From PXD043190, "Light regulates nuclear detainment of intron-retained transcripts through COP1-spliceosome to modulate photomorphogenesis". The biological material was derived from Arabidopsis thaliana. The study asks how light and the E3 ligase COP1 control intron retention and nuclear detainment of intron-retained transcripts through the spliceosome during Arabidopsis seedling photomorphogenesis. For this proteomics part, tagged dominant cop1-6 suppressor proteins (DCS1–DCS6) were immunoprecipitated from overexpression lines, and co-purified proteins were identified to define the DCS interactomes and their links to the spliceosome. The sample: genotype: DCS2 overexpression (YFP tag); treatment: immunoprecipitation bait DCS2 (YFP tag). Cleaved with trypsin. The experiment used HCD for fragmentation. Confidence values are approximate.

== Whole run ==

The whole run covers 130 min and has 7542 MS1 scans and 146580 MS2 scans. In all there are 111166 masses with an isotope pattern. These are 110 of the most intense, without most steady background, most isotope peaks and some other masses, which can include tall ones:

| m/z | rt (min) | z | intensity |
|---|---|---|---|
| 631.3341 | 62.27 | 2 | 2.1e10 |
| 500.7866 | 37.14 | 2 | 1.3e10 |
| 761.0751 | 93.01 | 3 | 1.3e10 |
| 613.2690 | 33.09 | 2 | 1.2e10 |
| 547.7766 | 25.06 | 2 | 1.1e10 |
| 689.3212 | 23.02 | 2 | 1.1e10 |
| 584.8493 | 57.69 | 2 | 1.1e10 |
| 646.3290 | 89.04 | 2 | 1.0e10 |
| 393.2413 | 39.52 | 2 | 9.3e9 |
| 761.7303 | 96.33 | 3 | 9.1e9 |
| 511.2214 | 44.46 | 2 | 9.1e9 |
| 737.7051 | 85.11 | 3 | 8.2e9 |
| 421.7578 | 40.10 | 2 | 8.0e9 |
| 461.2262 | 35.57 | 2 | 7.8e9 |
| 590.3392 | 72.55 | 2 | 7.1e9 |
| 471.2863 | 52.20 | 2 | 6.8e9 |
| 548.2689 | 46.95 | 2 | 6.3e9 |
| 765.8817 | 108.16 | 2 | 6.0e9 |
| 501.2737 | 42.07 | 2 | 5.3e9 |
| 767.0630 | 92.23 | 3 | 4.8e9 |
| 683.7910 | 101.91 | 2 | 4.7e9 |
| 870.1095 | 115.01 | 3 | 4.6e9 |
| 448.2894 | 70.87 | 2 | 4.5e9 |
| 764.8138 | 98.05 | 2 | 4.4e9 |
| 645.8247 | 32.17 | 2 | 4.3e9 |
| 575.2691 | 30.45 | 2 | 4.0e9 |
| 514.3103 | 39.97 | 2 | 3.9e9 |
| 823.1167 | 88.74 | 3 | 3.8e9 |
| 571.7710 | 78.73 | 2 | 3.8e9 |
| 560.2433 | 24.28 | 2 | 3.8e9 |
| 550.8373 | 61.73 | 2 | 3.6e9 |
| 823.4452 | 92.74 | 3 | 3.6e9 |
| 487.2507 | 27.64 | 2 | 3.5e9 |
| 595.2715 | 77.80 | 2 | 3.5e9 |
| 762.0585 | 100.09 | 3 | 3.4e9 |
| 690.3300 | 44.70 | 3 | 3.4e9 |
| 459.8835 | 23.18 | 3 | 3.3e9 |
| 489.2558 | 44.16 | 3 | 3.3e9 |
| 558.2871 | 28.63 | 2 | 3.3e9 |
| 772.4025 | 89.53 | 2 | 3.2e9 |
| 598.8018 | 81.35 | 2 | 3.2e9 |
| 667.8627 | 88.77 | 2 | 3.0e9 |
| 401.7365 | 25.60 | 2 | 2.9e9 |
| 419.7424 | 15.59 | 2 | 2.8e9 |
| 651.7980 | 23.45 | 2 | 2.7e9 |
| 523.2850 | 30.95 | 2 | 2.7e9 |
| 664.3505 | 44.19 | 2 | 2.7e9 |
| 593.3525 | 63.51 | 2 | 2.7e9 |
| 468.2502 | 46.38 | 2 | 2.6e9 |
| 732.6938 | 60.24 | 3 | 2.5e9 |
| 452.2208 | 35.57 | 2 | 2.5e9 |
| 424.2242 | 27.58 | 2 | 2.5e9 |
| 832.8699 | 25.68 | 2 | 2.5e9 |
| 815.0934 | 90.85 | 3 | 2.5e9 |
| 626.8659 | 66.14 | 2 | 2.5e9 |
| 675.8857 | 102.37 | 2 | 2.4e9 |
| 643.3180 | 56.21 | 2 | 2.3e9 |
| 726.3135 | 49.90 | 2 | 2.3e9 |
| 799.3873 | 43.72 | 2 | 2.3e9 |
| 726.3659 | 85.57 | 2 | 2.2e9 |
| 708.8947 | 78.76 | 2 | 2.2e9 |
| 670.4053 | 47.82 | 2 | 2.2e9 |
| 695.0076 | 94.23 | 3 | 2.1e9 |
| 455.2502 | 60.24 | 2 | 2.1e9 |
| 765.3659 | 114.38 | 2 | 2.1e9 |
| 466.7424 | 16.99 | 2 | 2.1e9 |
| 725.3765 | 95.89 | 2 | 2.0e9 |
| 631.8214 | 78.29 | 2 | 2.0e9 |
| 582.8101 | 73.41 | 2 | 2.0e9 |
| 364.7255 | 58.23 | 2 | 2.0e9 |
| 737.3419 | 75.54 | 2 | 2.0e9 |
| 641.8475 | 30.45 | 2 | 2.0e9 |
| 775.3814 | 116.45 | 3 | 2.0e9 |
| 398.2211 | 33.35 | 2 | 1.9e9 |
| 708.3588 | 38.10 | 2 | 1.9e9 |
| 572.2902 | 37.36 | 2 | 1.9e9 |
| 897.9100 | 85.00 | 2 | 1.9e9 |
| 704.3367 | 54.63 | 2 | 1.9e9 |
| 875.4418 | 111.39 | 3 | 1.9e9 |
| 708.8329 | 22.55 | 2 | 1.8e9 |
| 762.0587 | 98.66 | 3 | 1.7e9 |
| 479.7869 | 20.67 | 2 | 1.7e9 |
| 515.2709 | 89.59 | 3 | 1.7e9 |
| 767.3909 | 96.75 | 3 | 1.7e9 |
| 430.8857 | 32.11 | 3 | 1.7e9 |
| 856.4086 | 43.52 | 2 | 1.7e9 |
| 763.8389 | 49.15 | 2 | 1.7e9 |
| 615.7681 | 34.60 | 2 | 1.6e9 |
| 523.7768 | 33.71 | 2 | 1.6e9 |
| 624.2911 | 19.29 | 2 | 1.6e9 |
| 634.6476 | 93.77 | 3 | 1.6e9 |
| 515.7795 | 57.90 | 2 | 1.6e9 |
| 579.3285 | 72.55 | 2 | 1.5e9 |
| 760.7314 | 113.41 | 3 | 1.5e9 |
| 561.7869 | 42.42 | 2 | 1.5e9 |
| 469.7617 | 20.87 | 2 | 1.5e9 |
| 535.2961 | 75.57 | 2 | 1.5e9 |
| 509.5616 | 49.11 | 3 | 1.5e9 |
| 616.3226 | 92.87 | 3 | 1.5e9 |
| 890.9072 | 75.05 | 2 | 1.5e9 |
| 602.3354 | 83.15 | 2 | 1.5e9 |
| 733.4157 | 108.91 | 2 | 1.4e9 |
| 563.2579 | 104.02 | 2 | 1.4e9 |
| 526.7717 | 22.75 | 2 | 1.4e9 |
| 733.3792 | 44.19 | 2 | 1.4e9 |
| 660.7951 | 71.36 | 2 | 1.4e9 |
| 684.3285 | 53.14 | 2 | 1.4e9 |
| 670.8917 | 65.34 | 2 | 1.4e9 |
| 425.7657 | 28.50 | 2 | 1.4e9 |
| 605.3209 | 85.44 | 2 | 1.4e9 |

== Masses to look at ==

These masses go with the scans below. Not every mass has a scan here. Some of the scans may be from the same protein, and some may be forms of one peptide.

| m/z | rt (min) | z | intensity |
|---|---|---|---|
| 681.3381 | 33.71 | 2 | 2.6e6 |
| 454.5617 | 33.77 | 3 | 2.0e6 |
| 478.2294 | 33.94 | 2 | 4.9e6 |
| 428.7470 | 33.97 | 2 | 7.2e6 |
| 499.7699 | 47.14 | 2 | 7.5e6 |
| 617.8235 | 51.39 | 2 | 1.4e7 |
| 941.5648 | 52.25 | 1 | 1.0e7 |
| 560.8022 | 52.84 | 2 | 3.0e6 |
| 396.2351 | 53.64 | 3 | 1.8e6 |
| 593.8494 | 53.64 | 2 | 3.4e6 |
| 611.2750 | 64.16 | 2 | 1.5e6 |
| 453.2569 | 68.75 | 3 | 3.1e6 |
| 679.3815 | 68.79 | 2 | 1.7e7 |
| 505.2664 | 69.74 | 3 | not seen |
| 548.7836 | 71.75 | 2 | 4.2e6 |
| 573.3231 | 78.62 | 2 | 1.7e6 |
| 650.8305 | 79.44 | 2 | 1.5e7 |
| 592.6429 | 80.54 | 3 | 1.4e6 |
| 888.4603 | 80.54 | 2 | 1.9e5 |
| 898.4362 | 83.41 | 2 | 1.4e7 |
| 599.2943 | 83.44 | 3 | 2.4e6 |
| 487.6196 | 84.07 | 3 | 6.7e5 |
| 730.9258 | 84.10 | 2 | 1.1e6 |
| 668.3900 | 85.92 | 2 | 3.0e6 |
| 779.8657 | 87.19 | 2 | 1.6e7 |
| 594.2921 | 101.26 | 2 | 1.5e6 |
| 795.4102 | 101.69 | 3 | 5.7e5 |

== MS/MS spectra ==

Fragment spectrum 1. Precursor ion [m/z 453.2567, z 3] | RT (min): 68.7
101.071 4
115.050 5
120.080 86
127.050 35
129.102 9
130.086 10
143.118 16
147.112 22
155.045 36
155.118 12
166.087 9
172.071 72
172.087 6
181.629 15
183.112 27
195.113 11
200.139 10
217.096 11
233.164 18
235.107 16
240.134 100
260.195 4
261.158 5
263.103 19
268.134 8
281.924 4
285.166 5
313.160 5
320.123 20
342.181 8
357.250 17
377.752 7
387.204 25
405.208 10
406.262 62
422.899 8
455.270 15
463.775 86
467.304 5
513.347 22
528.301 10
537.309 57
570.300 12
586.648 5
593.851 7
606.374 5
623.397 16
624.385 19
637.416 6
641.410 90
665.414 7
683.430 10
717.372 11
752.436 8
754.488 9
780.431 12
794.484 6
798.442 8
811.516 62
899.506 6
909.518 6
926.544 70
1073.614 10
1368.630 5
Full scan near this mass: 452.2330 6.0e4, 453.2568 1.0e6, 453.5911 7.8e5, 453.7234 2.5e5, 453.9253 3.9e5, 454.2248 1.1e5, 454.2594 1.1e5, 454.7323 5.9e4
Fragment ions:
641.410 y5
463.775 y8^2+
120.080 immonium F
172.071 b2
926.544 y8
406.262 y7^2+
811.516 y7
537.309 y9^2+
155.045 b2-NH3
147.112 y1
513.347 y4
320.123 internal-FDG
263.103 internal-FD
624.385 y5-NH3
233.164 internal-IF-CO
357.250 y3
235.107 internal-FD-CO
455.270 internal-GIQR
528.301 y9-H2O^2+
130.086 y1-NH3
1073.614 y9
129.102 y1-H2O
754.488 y6
377.752 y6^2+
593.851 y10^2+
909.518 y8-NH3
794.484 y7-NH3
285.166 internal-QR
261.158 internal-IF
101.071 immonium Q
260.195 y2
Putative peptide: GNIFDGIQRPLK
Probability correct: 99%
Source protein: V-type proton ATPase catalytic subunit A (VHA-A, O23654)

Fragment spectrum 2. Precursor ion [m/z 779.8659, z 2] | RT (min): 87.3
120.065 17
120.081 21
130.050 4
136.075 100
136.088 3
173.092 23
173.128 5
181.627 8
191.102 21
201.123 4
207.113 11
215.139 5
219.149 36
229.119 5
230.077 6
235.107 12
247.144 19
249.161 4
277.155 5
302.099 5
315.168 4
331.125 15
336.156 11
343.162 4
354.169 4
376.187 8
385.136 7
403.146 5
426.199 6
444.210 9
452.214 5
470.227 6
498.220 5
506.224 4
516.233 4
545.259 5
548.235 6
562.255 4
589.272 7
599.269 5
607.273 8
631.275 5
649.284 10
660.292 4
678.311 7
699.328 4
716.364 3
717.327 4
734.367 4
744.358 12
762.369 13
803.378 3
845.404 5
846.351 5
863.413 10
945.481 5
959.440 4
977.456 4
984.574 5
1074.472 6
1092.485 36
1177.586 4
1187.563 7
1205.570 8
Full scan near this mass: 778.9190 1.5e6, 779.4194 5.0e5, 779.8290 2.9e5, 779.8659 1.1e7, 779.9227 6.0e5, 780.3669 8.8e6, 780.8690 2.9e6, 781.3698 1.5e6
Fragment ions:
136.075 immonium Y
219.149 a2
1092.485 b11
173.092 y2-H2O
191.102 y2
120.081 immonium F
247.144 b2
120.065 y1
331.125 internal-TGGD
762.369 b7
235.107 internal-YA
744.358 b7-H2O
207.113 internal-YA-CO
336.156 y3-H2O
649.284 b6
863.413 b8
1205.570 b12
376.187 b3
1187.563 b12-H2O
678.311 y7-H2O
548.235 b5
230.077 internal-GGD
1074.472 b11-H2O
302.099 internal-EGD
631.275 b6-H2O
403.146 internal-EGDT
845.404 b8-H2O
215.139 internal-TI
229.119 internal-VE
277.155 internal-LY
249.161 internal-LY-CO
201.123 internal-VE-CO
959.440 b10-H2O
734.367 a7
343.162 internal-GGDL
354.169 y3
977.456 b10
Putative peptide: FVEGDTITGGDLYAT
Probability correct: 99%
Source protein: V-type proton ATPase catalytic subunit A (VHA-A, O23654)

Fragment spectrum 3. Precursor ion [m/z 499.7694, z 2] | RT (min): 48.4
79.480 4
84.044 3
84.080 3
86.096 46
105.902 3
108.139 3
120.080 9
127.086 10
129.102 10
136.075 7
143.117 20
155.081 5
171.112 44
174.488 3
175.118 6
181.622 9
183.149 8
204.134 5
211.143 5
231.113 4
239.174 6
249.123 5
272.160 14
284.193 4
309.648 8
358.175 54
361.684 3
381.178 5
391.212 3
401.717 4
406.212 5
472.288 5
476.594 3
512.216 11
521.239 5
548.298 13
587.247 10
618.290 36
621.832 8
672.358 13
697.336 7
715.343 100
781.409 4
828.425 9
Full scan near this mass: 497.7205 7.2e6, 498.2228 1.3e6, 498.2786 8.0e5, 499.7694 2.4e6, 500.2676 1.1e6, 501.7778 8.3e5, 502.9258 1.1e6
Fragment ions:
715.343 y7
358.175 y7^2+
86.096 immonium L/I
171.112 b2
618.290 y6
143.117 a2
512.216 internal-PPDAM
129.102 y1-H2O
828.425 y8
183.149 internal-LP-CO
309.648 y6^2+
697.336 y7-H2O
406.212 y4
211.143 internal-LP
381.178 internal-PPDA
204.134 y2
521.239 y5
284.193 b3
84.080 immonium K-NH3
Putative peptide: VALPPDAMGK
Probability correct: 99%
Source protein: V-type proton ATPase catalytic subunit A (VHA-A, O23654)

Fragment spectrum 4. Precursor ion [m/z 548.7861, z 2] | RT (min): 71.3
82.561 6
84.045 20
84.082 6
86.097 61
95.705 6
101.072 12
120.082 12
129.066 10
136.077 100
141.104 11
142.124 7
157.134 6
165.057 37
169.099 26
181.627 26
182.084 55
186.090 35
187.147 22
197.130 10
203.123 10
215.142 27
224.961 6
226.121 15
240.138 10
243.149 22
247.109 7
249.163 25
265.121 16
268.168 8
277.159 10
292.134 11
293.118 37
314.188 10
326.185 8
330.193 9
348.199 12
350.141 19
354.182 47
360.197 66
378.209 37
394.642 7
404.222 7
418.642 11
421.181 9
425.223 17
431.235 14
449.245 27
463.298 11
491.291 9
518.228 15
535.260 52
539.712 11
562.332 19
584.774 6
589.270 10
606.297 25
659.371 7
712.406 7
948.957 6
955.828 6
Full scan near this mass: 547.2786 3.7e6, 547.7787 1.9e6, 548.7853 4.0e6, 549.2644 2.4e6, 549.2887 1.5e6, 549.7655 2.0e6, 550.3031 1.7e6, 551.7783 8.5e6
Fragment ions:
136.077 immonium Y
360.197 b3-H2O
86.097 immonium L/I
182.084 y1
535.260 y5
354.182 internal-PAGQ
378.209 b3
293.118 y2-NH3
186.090 internal-GQ
215.142 b2
449.245 internal-TYIA
169.099 internal-AP
249.163 internal-YI-CO
606.297 y6
187.147 a2
84.045 immonium Q-NH3
562.332 b5
350.141 y3-NH3
265.121 internal-TY
226.121 internal-PAG
518.228 y5-NH3
348.199 internal-YIA
101.072 immonium Q
292.134 y2-H2O
463.298 a4
141.104 internal-AP-CO
240.138 internal-APA
277.159 internal-YI
129.066 internal-AG
589.270 y6-NH3
197.130 b2-H2O
491.291 b4
421.181 y4-NH3
247.109 internal-TY-H2O
712.406 b7-H2O
Putative peptide: ITYIAPAGQY
Probability correct: 99%
Source protein: V-type proton ATPase catalytic subunit A (VHA-A, O23654)

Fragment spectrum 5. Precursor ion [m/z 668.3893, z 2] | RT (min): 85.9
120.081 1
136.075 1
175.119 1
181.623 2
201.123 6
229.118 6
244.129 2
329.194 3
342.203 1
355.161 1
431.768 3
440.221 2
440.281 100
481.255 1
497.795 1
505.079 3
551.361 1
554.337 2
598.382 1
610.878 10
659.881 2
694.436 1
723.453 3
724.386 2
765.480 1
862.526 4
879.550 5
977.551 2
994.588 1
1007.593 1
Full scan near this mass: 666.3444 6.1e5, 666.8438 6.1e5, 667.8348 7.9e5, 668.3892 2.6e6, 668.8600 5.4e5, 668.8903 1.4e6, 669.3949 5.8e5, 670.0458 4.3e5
Fragment ions:
440.281 y8^2+
610.878 y11^2+
201.123 a2
229.118 b2
879.550 y8
862.526 y8-NH3
329.194 y3
431.768 y8-NH3^2+
554.337 y10^2+
659.881 precursor-NH3^2+
977.551 y9-NH3
497.795 y9^2+
342.203 b3
694.436 y6-NH3
765.480 y7-NH3
994.588 y9
598.382 y5
1007.593 b9
175.119 y1
Putative peptide: DIIDPALLRPGR
Probability correct: 40%
Alternative assignments: DLLDPALLRPGR (20%); DLIDPALLRPGR (20%); DILDPALLRPGR (20%)
Mass alone cannot separate the I and L versions.
Source protein: Cell division control protein 48 homolog D (CDC48D, Q9SCN8) (or a close relative)

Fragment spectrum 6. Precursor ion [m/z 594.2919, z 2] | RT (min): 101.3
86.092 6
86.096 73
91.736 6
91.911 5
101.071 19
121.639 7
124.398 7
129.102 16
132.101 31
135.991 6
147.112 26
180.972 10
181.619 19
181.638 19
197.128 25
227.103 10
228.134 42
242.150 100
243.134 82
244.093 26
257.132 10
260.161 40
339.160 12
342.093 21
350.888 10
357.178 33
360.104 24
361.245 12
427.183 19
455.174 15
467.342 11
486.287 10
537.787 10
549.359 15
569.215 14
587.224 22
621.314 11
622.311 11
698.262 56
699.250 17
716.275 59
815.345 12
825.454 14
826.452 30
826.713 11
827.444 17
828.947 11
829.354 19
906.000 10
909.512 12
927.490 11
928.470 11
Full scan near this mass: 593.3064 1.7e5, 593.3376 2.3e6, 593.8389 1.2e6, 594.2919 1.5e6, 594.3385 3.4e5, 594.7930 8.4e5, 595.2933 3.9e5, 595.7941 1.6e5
Fragment ions:
242.150 y2-H2O
243.134 y2-NH3
86.096 immonium L/I
716.275 b6
698.262 b6-H2O
228.134 internal-LN
260.161 y2
357.178 internal-LNE
132.101 y1
244.093 internal-NE
360.104 b3
587.224 b5
342.093 b3-H2O
101.071 immonium Q
829.354 b7
699.250 b6-NH3
455.174 b4-H2O
569.215 b5-H2O
Putative peptide: EDDLNEIVQL
Probability correct: 99%
Source protein: V-type proton ATPase catalytic subunit A (VHA-A, O23654)

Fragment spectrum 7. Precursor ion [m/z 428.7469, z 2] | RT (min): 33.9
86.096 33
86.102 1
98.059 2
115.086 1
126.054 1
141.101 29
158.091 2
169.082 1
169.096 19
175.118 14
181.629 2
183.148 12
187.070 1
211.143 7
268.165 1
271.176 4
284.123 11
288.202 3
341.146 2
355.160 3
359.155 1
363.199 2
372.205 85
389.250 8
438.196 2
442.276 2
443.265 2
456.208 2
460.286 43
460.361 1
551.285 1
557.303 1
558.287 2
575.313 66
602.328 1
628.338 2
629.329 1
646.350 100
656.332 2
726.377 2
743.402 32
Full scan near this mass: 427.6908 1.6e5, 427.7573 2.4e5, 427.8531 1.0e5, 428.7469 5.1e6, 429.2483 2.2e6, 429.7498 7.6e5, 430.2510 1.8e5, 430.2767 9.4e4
Fragment ions:
646.350 y6
372.205 y7^2+
575.313 y5
460.286 y4
86.096 immonium L/I
743.402 y7
141.101 internal-PA-CO
169.096 internal-PA
175.118 y1
183.148 a2
284.123 internal-PAD
389.250 y3
211.143 b2
271.176 y2-NH3
288.202 y2
355.160 internal-PADA
628.338 y6-H2O
158.091 y1-NH3
363.199 y7-H2O^2+
442.276 y4-H2O
726.377 y7-NH3
558.287 y5-NH3
456.208 internal-PADAT
551.285 b6-H2O
359.155 internal-ADAT
187.070 internal-AD
629.329 y6-NH3
557.303 y5-H2O
Putative peptide: LPADATLR
Probability correct: 99%
Source protein: Ubiquinol oxidase 1a, mitochondrial (AOX1A, Q39219)

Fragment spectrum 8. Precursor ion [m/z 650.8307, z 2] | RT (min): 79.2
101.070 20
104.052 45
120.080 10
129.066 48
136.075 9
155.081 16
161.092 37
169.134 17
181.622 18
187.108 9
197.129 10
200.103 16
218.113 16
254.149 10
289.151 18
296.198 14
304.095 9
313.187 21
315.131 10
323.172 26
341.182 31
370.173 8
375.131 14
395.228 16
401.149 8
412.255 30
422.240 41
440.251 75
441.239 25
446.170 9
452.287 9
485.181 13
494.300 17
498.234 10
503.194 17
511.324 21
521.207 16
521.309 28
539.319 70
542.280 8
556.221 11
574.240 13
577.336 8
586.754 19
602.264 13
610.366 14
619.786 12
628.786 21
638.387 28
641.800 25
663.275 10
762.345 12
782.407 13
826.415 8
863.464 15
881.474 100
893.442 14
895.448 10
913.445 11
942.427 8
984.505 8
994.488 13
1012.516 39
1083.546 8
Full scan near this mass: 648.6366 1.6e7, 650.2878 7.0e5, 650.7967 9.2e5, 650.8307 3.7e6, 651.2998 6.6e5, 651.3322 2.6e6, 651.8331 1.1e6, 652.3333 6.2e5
Fragment ions:
881.474 b10
440.251 b5
539.319 b6
129.066 internal-AG
104.052 immonium M
422.240 b5-H2O
1012.516 b11
161.092 y2
341.182 b4
412.255 a5
521.309 b6-H2O
638.387 b7
323.172 b4-H2O
511.324 a6
313.187 a4
101.070 internal-AG-CO
289.151 y4
169.134 internal-PV-CO
218.113 y3
200.103 y3-H2O
155.081 internal-GP
863.464 b10-H2O
375.131 internal-ADGM
296.198 internal-PVV
762.345 y9
254.149 internal-GPV
663.275 y8
197.129 internal-PV
304.095 internal-DGM
187.108 b2
1083.546 b12
Putative peptide: VSGPVVVADGMAGAA
Probability correct: 98%
Source protein: V-type proton ATPase catalytic subunit A (VHA-A, O23654)

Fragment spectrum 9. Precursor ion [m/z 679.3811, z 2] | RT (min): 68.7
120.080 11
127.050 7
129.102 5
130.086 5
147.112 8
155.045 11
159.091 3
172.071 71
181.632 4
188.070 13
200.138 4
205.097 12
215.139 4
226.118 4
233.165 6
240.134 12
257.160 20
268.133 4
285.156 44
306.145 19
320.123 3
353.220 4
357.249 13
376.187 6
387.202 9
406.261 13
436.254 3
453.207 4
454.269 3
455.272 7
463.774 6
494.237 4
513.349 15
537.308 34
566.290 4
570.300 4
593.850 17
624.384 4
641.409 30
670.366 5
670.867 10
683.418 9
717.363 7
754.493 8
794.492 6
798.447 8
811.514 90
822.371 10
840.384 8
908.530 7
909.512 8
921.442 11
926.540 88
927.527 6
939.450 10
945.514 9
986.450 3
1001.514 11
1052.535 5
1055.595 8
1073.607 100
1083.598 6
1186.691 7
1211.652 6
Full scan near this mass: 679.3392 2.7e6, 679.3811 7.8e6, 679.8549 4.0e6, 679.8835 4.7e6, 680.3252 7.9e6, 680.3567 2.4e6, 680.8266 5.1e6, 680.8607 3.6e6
The same neutral mass as scan 1, in a different charge state and at about the same time. Recurring here: scan 1's y6, y7, y7^2+, y8, y8^2+, y9, y9^2+ and y10^2+.
Fragment ions:
1073.607 y9
811.514 y7
926.540 y8
172.071 b2
285.156 b3
537.308 y9^2+
641.409 y5
257.160 a3
593.850 y10^2+
513.349 y4
357.249 y3
406.261 y7^2+
155.045 b2-NH3
120.080 immonium F
1001.514 b9
670.867 precursor-NH3^2+
754.493 y6
909.512 y8-NH3
147.112 y1
1055.595 y9-H2O
1186.691 y10
455.272 internal-GIQR
908.530 y8-H2O
717.363 b7
794.492 y7-NH3
463.774 y8^2+
1211.652 b11
376.187 internal-IFD
129.102 y1-H2O
130.086 y1-NH3
624.384 y5-NH3
320.123 internal-FDG
Putative peptide: GNIFDGIQRPLK
Probability correct: 99%
Source protein: V-type proton ATPase catalytic subunit A (VHA-A, O23654)

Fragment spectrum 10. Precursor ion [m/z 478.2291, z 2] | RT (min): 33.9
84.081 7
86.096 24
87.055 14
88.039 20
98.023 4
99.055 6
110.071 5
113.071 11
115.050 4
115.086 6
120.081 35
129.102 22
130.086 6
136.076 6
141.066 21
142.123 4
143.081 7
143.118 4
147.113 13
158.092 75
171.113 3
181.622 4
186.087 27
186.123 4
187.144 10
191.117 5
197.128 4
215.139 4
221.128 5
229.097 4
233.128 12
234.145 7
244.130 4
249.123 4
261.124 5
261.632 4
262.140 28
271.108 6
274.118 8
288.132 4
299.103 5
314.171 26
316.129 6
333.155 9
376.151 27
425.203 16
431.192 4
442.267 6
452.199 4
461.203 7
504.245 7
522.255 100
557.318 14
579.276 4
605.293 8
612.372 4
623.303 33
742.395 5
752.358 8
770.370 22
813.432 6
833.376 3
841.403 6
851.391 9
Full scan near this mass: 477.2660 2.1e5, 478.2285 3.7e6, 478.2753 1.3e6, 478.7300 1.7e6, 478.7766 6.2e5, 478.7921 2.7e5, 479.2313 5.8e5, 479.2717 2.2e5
Fragment ions:
522.255 y4
158.092 a2
120.081 immonium F
623.303 y5
262.140 y2
186.087 b2
376.151 internal-PYD
770.370 y6
129.102 y1-H2O
88.039 immonium D
425.203 y3
87.055 a1
147.113 y1
233.128 internal-PY-CO
333.155 b3
605.293 y5-H2O
752.358 y6-H2O
84.081 immonium K-NH3
504.245 y4-H2O
136.076 immonium Y
130.086 y1-NH3
316.129 b3-NH3
841.403 y7
221.128 internal-FT-CO
261.124 internal-PY
261.632 y4^2+
244.130 y2-H2O
249.123 internal-FT
Putative peptide: NAFTPYDK
Probability correct: 99%
Source protein: V-type proton ATPase catalytic subunit A (VHA-A, O23654)

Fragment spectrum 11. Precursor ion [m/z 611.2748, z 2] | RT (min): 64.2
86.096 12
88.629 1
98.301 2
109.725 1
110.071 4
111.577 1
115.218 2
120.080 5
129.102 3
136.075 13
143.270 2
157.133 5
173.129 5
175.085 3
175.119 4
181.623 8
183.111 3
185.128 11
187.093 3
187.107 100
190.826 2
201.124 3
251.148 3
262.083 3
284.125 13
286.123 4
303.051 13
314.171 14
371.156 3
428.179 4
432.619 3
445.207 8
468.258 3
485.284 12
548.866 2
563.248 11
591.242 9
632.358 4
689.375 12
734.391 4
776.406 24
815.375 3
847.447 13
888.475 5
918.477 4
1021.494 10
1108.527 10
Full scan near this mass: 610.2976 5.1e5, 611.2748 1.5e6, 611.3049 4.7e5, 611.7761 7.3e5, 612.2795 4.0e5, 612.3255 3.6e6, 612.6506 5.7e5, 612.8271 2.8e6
Fragment ions:
187.107 y2
314.171 b3
136.075 immonium Y
284.125 internal-PAD
86.096 immonium L/I
185.128 b2
591.242 y6-H2O
445.207 b4
157.133 a2
428.179 internal-PADSG
371.156 internal-PADS
Putative peptide: LAEMPADSGYPA
Probability correct: 75%
Source protein: V-type proton ATPase catalytic subunit A (VHA-A, O23654), if the peptide is right

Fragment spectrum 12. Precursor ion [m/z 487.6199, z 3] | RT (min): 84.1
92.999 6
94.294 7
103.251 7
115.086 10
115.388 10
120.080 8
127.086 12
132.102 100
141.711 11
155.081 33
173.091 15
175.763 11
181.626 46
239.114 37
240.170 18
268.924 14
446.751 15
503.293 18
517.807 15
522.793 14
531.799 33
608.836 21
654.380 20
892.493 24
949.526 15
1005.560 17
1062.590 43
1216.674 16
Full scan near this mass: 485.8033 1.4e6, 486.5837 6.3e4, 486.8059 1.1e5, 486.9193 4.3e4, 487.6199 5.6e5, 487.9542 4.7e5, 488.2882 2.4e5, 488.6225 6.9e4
Fragment ions:
132.102 y1
1062.590 b10
239.114 b2
155.081 internal-GP
531.799 b10^2+
892.493 b8
608.836 b12^2+
503.293 b9^2+
1005.560 b9
1216.674 b12
446.751 b8^2+
522.793 b10-H2O^2+
127.086 internal-GP-CO
Putative peptide: THKPLSVELGPGIL
Probability correct: 85%
Source protein: V-type proton ATPase catalytic subunit A (VHA-A, O23654)

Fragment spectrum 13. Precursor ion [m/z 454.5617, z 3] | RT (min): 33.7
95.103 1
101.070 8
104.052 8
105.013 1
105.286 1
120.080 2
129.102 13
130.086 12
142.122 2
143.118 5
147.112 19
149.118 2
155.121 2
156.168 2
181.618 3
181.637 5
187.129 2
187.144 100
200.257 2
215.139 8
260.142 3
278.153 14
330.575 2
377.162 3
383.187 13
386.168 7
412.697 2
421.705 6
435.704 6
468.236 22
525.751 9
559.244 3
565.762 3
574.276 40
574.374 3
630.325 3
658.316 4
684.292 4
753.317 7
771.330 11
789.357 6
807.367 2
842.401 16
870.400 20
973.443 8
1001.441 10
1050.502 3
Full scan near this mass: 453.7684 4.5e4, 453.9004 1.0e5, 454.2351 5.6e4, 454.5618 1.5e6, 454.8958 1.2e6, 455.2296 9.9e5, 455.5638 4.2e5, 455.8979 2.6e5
Fragment ions:
187.144 a2
574.276 y10^2+
468.236 y8^2+
147.112 y1
278.153 y2
129.102 y1-H2O
383.187 y10^3+
130.086 y1-NH3
525.751 y9^2+
104.052 immonium M
215.139 b2
1050.502 y9
260.142 y2-H2O
565.762 y10-NH3^2+
Putative peptide: TLPDGREESVMK
Probability correct: 90%
Source protein: V-type proton ATPase catalytic subunit A (VHA-A, O23654)

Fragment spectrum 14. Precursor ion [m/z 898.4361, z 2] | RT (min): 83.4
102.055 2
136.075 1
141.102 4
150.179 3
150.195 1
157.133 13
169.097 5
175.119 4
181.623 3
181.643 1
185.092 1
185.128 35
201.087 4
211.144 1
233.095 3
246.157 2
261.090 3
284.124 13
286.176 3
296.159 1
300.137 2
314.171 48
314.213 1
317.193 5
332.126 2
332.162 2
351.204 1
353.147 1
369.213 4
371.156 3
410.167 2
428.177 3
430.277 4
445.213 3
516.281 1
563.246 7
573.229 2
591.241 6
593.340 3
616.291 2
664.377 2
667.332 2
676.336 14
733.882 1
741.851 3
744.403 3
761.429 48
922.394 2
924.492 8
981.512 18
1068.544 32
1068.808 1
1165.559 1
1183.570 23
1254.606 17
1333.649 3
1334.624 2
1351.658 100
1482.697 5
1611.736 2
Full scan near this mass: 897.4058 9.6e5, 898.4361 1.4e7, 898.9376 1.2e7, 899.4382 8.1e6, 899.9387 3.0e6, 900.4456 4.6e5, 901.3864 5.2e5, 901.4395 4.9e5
Fragment ions:
1351.658 y13
314.171 b3
761.429 y7
185.128 b2
1068.544 y10
1183.570 y11
981.512 y9
1254.606 y12
676.336 y13^2+
157.133 a2
284.124 internal-PAD
924.492 y8
591.241 internal-PADSGY
169.097 internal-PA
1482.697 y14
317.193 y3
201.087 internal-AE
141.102 internal-PA-CO
175.119 y1
430.277 y4
741.851 y14^2+
371.156 internal-PADS
261.090 internal-EM
445.213 b4
233.095 internal-EM-CO
286.176 a3
593.340 y5
744.403 y7-NH3
1333.649 y13-H2O
428.177 internal-PADSG
332.126 internal-AEM
667.332 y13-H2O^2+
664.377 y6
332.162 internal-YPA
102.055 immonium E
1334.624 y13-NH3
1611.736 y15
300.137 internal-MPA
246.157 y2
516.281 internal-PAYLA
1165.559 y11-H2O
136.075 immonium Y
296.159 b3-H2O
Putative peptide: LAEMPADSGYPAYLAAR
Probability correct: 99%
Source protein: V-type proton ATPase catalytic subunit A (VHA-A, O23654)

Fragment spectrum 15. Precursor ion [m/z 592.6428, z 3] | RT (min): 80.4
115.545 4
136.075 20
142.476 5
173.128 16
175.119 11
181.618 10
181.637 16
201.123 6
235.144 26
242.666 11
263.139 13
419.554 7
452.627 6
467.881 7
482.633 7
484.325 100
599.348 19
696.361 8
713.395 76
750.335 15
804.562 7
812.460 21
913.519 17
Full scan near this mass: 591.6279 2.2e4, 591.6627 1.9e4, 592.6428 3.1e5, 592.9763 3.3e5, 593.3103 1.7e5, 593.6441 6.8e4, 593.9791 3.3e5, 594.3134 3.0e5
Fragment ions:
484.325 y4
713.395 y6
235.144 a2
812.460 y7
136.075 immonium Y
599.348 y5
913.519 y8
173.128 internal-TV-CO
750.335 b7
263.139 b2
242.666 y4^2+
175.119 y1
201.123 internal-TV
Putative peptide: VYEETAGLTVNDPVLR
Probability correct: 99%
Source protein: V-type proton ATPase catalytic subunit A (VHA-A, O23654)

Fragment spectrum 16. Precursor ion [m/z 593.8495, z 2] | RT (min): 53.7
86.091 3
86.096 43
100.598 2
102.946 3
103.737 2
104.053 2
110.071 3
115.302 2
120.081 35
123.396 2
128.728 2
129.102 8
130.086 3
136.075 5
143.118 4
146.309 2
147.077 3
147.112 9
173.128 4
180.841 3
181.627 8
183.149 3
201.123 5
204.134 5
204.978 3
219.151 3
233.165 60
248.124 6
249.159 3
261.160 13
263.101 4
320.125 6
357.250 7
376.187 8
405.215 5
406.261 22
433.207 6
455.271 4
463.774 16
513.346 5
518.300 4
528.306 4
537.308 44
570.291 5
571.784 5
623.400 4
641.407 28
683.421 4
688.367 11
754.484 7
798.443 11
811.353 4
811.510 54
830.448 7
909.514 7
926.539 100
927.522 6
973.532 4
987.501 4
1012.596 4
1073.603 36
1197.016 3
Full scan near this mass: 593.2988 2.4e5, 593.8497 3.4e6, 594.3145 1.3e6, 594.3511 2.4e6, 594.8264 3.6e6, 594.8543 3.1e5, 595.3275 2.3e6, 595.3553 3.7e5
Compared with scan 9, the neutral mass is about 171.06 Da lighter. Recurring here: scan 9's y5, y6, y7, y7^2+, y8, y8^2+, y9 and y9^2+. Shifted by that mass: that scan's b9 to 830.448 (b7 here).
Fragment ions:
926.539 y8
233.165 a2
811.510 y7
537.308 y9^2+
86.096 immonium L/I
1073.603 y9
120.081 immonium F
641.407 y5
406.261 y7^2+
463.774 y8^2+
261.160 b2
147.112 y1
129.102 y1-H2O
376.187 b3
357.250 y3
909.514 y8-NH3
830.448 b7
754.484 y6
320.125 internal-FDG
433.207 b4
513.346 y4
405.215 a4
455.271 internal-GIQR
263.101 internal-FD
528.306 y9-H2O^2+
130.086 y1-NH3
Putative peptide: IFDGIQRPLK
Probability correct: 99%
Source protein: V-type proton ATPase catalytic subunit A (VHA-A, O23654)

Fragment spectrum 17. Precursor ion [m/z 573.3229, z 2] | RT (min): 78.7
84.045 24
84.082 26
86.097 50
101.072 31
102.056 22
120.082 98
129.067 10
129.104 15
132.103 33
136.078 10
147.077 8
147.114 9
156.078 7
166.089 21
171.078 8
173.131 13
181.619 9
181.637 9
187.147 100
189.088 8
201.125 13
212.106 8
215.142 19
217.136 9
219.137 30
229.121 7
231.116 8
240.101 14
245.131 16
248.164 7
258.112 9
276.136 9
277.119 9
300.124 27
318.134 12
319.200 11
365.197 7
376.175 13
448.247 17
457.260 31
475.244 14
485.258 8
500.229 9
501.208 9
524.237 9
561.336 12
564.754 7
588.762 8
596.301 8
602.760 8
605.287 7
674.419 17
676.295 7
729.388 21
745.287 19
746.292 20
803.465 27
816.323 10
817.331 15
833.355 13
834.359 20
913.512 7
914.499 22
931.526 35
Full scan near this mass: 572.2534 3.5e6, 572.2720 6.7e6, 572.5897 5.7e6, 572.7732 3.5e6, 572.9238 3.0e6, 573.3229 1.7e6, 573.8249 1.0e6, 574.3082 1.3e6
Fragment ions:
187.147 a2
86.097 immonium L/I
931.526 y8
457.260 y8-H2O^2+
101.072 immonium Q
803.465 y7
84.082 immonium K-NH3
84.045 immonium E-H2O
102.056 immonium E
914.499 y8-NH3
215.142 b2
448.247 y4
674.419 y6
129.104 y1-H2O
561.336 y5
319.200 y3
147.114 y1
248.164 y2
913.512 y8-H2O
Putative peptide: TLQELLEATK
Probability correct: 99%
Source protein: Nodulin-like protein (At2g34350, O80784)

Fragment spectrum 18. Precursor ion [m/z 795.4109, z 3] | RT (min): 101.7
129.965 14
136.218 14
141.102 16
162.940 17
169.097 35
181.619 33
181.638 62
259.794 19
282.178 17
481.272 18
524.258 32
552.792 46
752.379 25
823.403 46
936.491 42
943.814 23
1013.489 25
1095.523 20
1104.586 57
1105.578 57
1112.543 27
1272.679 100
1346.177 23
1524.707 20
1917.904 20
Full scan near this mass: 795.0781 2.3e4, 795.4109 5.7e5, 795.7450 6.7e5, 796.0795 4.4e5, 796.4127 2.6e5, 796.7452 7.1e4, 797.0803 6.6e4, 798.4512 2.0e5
Fragment ions:
1272.679 y11
1104.586 y9
1105.578 b20^2+
823.403 y6
552.792 y9^2+
936.491 y7
169.097 internal-PA
524.258 y3
1112.543 b10
752.379 y5
1013.489 b9
1095.523 b10-NH3
141.102 internal-PA-CO
Putative peptide: ELDKGNIENVPAPAIAIDYWR
Probability correct: 90%
Source protein: Ubiquinol oxidase 1a, mitochondrial (AOX1A, Q39219)

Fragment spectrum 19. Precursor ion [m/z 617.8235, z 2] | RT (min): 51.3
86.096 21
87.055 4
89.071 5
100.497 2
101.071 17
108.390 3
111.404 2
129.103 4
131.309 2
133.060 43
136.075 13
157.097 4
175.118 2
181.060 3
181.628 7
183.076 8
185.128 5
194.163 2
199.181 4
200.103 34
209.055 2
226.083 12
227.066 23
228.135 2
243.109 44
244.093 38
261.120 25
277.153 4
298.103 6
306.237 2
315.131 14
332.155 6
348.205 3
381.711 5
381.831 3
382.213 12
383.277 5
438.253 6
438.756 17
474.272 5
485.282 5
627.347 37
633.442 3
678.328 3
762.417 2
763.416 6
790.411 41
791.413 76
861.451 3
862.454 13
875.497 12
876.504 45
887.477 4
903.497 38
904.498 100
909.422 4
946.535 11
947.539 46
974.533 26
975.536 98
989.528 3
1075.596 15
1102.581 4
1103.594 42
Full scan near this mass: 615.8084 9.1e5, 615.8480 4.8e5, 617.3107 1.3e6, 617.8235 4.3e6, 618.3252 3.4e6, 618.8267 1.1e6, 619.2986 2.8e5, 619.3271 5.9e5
Fragment ions:
243.109 y2-H2O
133.060 y1
790.411 b6
903.497 b7
244.093 y2-NH3
627.347 b5
974.533 b8
261.120 y2
86.096 immonium L/I
101.071 immonium Q
315.131 y3-NH3
136.075 immonium Y
875.497 a7
946.535 a8
332.155 y3
383.277 b3
87.055 immonium N
199.181 a2
762.417 a6
Putative peptide: LLREDYLAQN
Probability correct: 99%
Source protein: V-type proton ATPase catalytic subunit A (VHA-A, O23654)

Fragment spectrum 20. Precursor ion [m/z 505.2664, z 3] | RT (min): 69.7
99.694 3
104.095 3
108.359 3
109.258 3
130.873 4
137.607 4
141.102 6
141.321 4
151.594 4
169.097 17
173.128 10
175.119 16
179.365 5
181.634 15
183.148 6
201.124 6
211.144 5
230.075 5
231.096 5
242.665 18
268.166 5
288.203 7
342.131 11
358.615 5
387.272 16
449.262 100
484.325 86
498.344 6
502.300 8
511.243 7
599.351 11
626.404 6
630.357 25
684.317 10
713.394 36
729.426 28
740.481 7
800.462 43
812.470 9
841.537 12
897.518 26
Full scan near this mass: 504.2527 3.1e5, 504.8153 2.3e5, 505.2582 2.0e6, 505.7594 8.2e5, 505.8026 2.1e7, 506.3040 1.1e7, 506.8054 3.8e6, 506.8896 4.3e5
Compared with scan 15, this peptide measures about 262.13 Da lighter. Recurring here: that scan's y1, y4, y4^2+, y5, y6 and y7.
Fragment ions:
484.325 y4
713.394 y6
242.665 y4^2+
175.119 y1
387.272 y3
599.351 y5
342.131 b3-H2O
684.317 b7-H2O
812.470 y7
288.203 y2
231.096 a2
Putative peptide: EETAGLTVNDPVLR
Probability correct: 99%
Source protein: V-type proton ATPase catalytic subunit A (VHA-A, O23654)

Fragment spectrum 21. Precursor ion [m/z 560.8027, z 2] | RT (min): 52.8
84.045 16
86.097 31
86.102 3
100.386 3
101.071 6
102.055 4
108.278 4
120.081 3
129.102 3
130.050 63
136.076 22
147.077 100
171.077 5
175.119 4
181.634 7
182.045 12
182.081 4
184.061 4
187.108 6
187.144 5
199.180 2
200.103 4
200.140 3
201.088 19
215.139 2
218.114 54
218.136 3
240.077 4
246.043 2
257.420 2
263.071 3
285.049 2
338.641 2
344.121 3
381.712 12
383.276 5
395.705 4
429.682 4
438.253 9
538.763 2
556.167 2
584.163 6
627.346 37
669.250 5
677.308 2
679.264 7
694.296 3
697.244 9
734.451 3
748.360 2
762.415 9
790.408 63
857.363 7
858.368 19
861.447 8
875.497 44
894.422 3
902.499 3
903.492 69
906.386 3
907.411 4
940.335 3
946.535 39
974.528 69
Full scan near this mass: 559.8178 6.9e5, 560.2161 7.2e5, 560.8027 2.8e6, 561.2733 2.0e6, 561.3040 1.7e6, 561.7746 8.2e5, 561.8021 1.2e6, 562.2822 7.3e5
Relative to scan 19, this peptide measures about 114.04 Da lighter. The peaks in common include that scan's b3, b5, b6, b7 and b8. Moved by the same mass: that scan's y2 to 147.077 (y1 here), y3 to 218.114 (y2 here).
Fragment ions:
147.077 y1
903.492 b7
974.528 b8
790.408 b6
130.050 y1-NH3
218.114 y2
875.497 a7
946.535 a8
627.346 b5
86.097 immonium L/I
136.076 immonium Y
201.088 y2-NH3
84.045 immonium E-H2O
762.415 a6
101.071 immonium Q
383.276 b3
102.055 immonium E
395.705 b6^2+
200.103 y2-H2O
894.422 y7
199.180 a2
Putative peptide: LLREDYLAQ
Probability correct: 99%
Source protein: V-type proton ATPase catalytic subunit A (VHA-A, O23654)

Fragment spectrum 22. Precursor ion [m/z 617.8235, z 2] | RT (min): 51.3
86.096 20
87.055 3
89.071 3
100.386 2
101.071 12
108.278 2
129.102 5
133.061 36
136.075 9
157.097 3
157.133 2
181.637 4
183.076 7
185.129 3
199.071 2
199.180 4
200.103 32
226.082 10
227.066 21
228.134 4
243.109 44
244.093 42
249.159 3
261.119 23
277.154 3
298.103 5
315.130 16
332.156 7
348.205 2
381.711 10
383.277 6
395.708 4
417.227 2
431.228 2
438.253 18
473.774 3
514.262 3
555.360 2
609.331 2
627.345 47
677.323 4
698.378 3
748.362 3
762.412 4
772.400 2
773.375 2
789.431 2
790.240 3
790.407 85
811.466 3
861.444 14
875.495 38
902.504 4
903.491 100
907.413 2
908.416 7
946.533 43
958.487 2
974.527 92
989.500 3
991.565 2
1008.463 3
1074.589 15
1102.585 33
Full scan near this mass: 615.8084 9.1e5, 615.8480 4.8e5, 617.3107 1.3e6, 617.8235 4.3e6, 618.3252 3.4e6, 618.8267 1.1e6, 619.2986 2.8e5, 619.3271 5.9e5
Same precursor as scan 19 and at about the same time. The peaks in common include scan 19's b3, b5, b6, b7, b8, y1, y2 and y3.
Fragment ions:
903.491 b7
974.527 b8
790.407 b6
627.345 b5
243.109 y2-H2O
946.533 a8
244.093 y2-NH3
875.495 a7
133.061 y1
1102.585 b9
200.103 internal-AQ
261.119 y2
86.096 immonium L/I
315.130 y3-NH3
1074.589 a9
101.071 immonium Q
136.075 immonium Y
332.156 y3
383.277 b3
762.412 a6
199.180 a2
395.708 b6^2+
185.129 internal-LA
87.055 immonium N
249.159 internal-YL-CO
1008.463 y8
277.154 internal-YL
514.262 internal-LRED
772.400 b6-H2O
609.331 b5-H2O
157.133 internal-LA-CO
773.375 b6-NH3
Putative peptide: LLREDYLAQN
Probability correct: 99%
Source protein: V-type proton ATPase catalytic subunit A (VHA-A, O23654)

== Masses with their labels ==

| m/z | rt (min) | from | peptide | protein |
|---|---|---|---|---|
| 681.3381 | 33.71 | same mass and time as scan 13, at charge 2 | TLPDGREESVMK | VHA-A |
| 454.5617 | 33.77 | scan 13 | TLPDGREESVMK | VHA-A |
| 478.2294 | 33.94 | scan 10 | NAFTPYDK | VHA-A |
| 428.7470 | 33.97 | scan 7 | LPADATLR | AOX1A |
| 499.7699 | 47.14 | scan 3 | VALPPDAMGK | VHA-A |
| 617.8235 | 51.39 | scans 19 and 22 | LLREDYLAQN | VHA-A |
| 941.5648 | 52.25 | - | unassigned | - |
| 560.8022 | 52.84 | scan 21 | LLREDYLAQ | VHA-A |
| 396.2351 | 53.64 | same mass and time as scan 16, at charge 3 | IFDGIQRPLK | VHA-A |
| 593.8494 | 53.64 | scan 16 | IFDGIQRPLK | VHA-A |
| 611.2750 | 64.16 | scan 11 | LAEMPADSGYPA (uncertain) | VHA-A, if the peptide is right |
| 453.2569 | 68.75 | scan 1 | GNIFDGIQRPLK | VHA-A |
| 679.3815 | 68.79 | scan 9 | GNIFDGIQRPLK | VHA-A |
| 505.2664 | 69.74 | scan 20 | EETAGLTVNDPVLR | VHA-A |
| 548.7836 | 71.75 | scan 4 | ITYIAPAGQY | VHA-A |
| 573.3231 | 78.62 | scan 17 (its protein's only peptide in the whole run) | TLQELLEATK | Nodulin-like protein (O80784) (rests on one peptide) |
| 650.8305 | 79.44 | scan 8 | VSGPVVVADGMAGAA | VHA-A |
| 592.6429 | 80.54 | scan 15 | VYEETAGLTVNDPVLR | VHA-A |
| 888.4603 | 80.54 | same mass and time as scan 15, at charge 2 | VYEETAGLTVNDPVLR | VHA-A |
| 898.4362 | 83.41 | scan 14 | LAEMPADSGYPAYLAAR | VHA-A |
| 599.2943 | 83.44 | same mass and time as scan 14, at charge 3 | LAEMPADSGYPAYLAAR | VHA-A |
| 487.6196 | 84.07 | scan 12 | THKPLSVELGPGIL | VHA-A |
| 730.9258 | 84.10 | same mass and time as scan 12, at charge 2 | THKPLSVELGPGIL | VHA-A |
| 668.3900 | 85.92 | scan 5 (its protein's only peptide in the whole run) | DIIDPALLRPGR (I or L uncertain) | CDC48D (or a close relative) (rests on one peptide) |
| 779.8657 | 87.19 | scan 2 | FVEGDTITGGDLYAT | VHA-A |
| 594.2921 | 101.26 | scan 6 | EDDLNEIVQL | VHA-A |
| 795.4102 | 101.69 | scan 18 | ELDKGNIENVPAPAIAIDYWR | AOX1A |

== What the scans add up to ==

- Scans 1, 2, 3, 4, 6, 8, 9, 10, 12, 13, 14, 15, 16, 19, 20, 21 and 22: 15 peptides of V-type proton ATPase catalytic subunit A (VHA-A, O23654). These scans cover residues 27-41, 69-110, 143-157, 168-187, 299-310, 368-384, 489-498 and 517-533 of its 623 residues. Scan 11 may belong here too.
- Scans 7 and 18: 2 peptides of Ubiquinol oxidase 1a, mitochondrial (AOX1A, Q39219). These scans cover residues 286-314 of its 354 residues.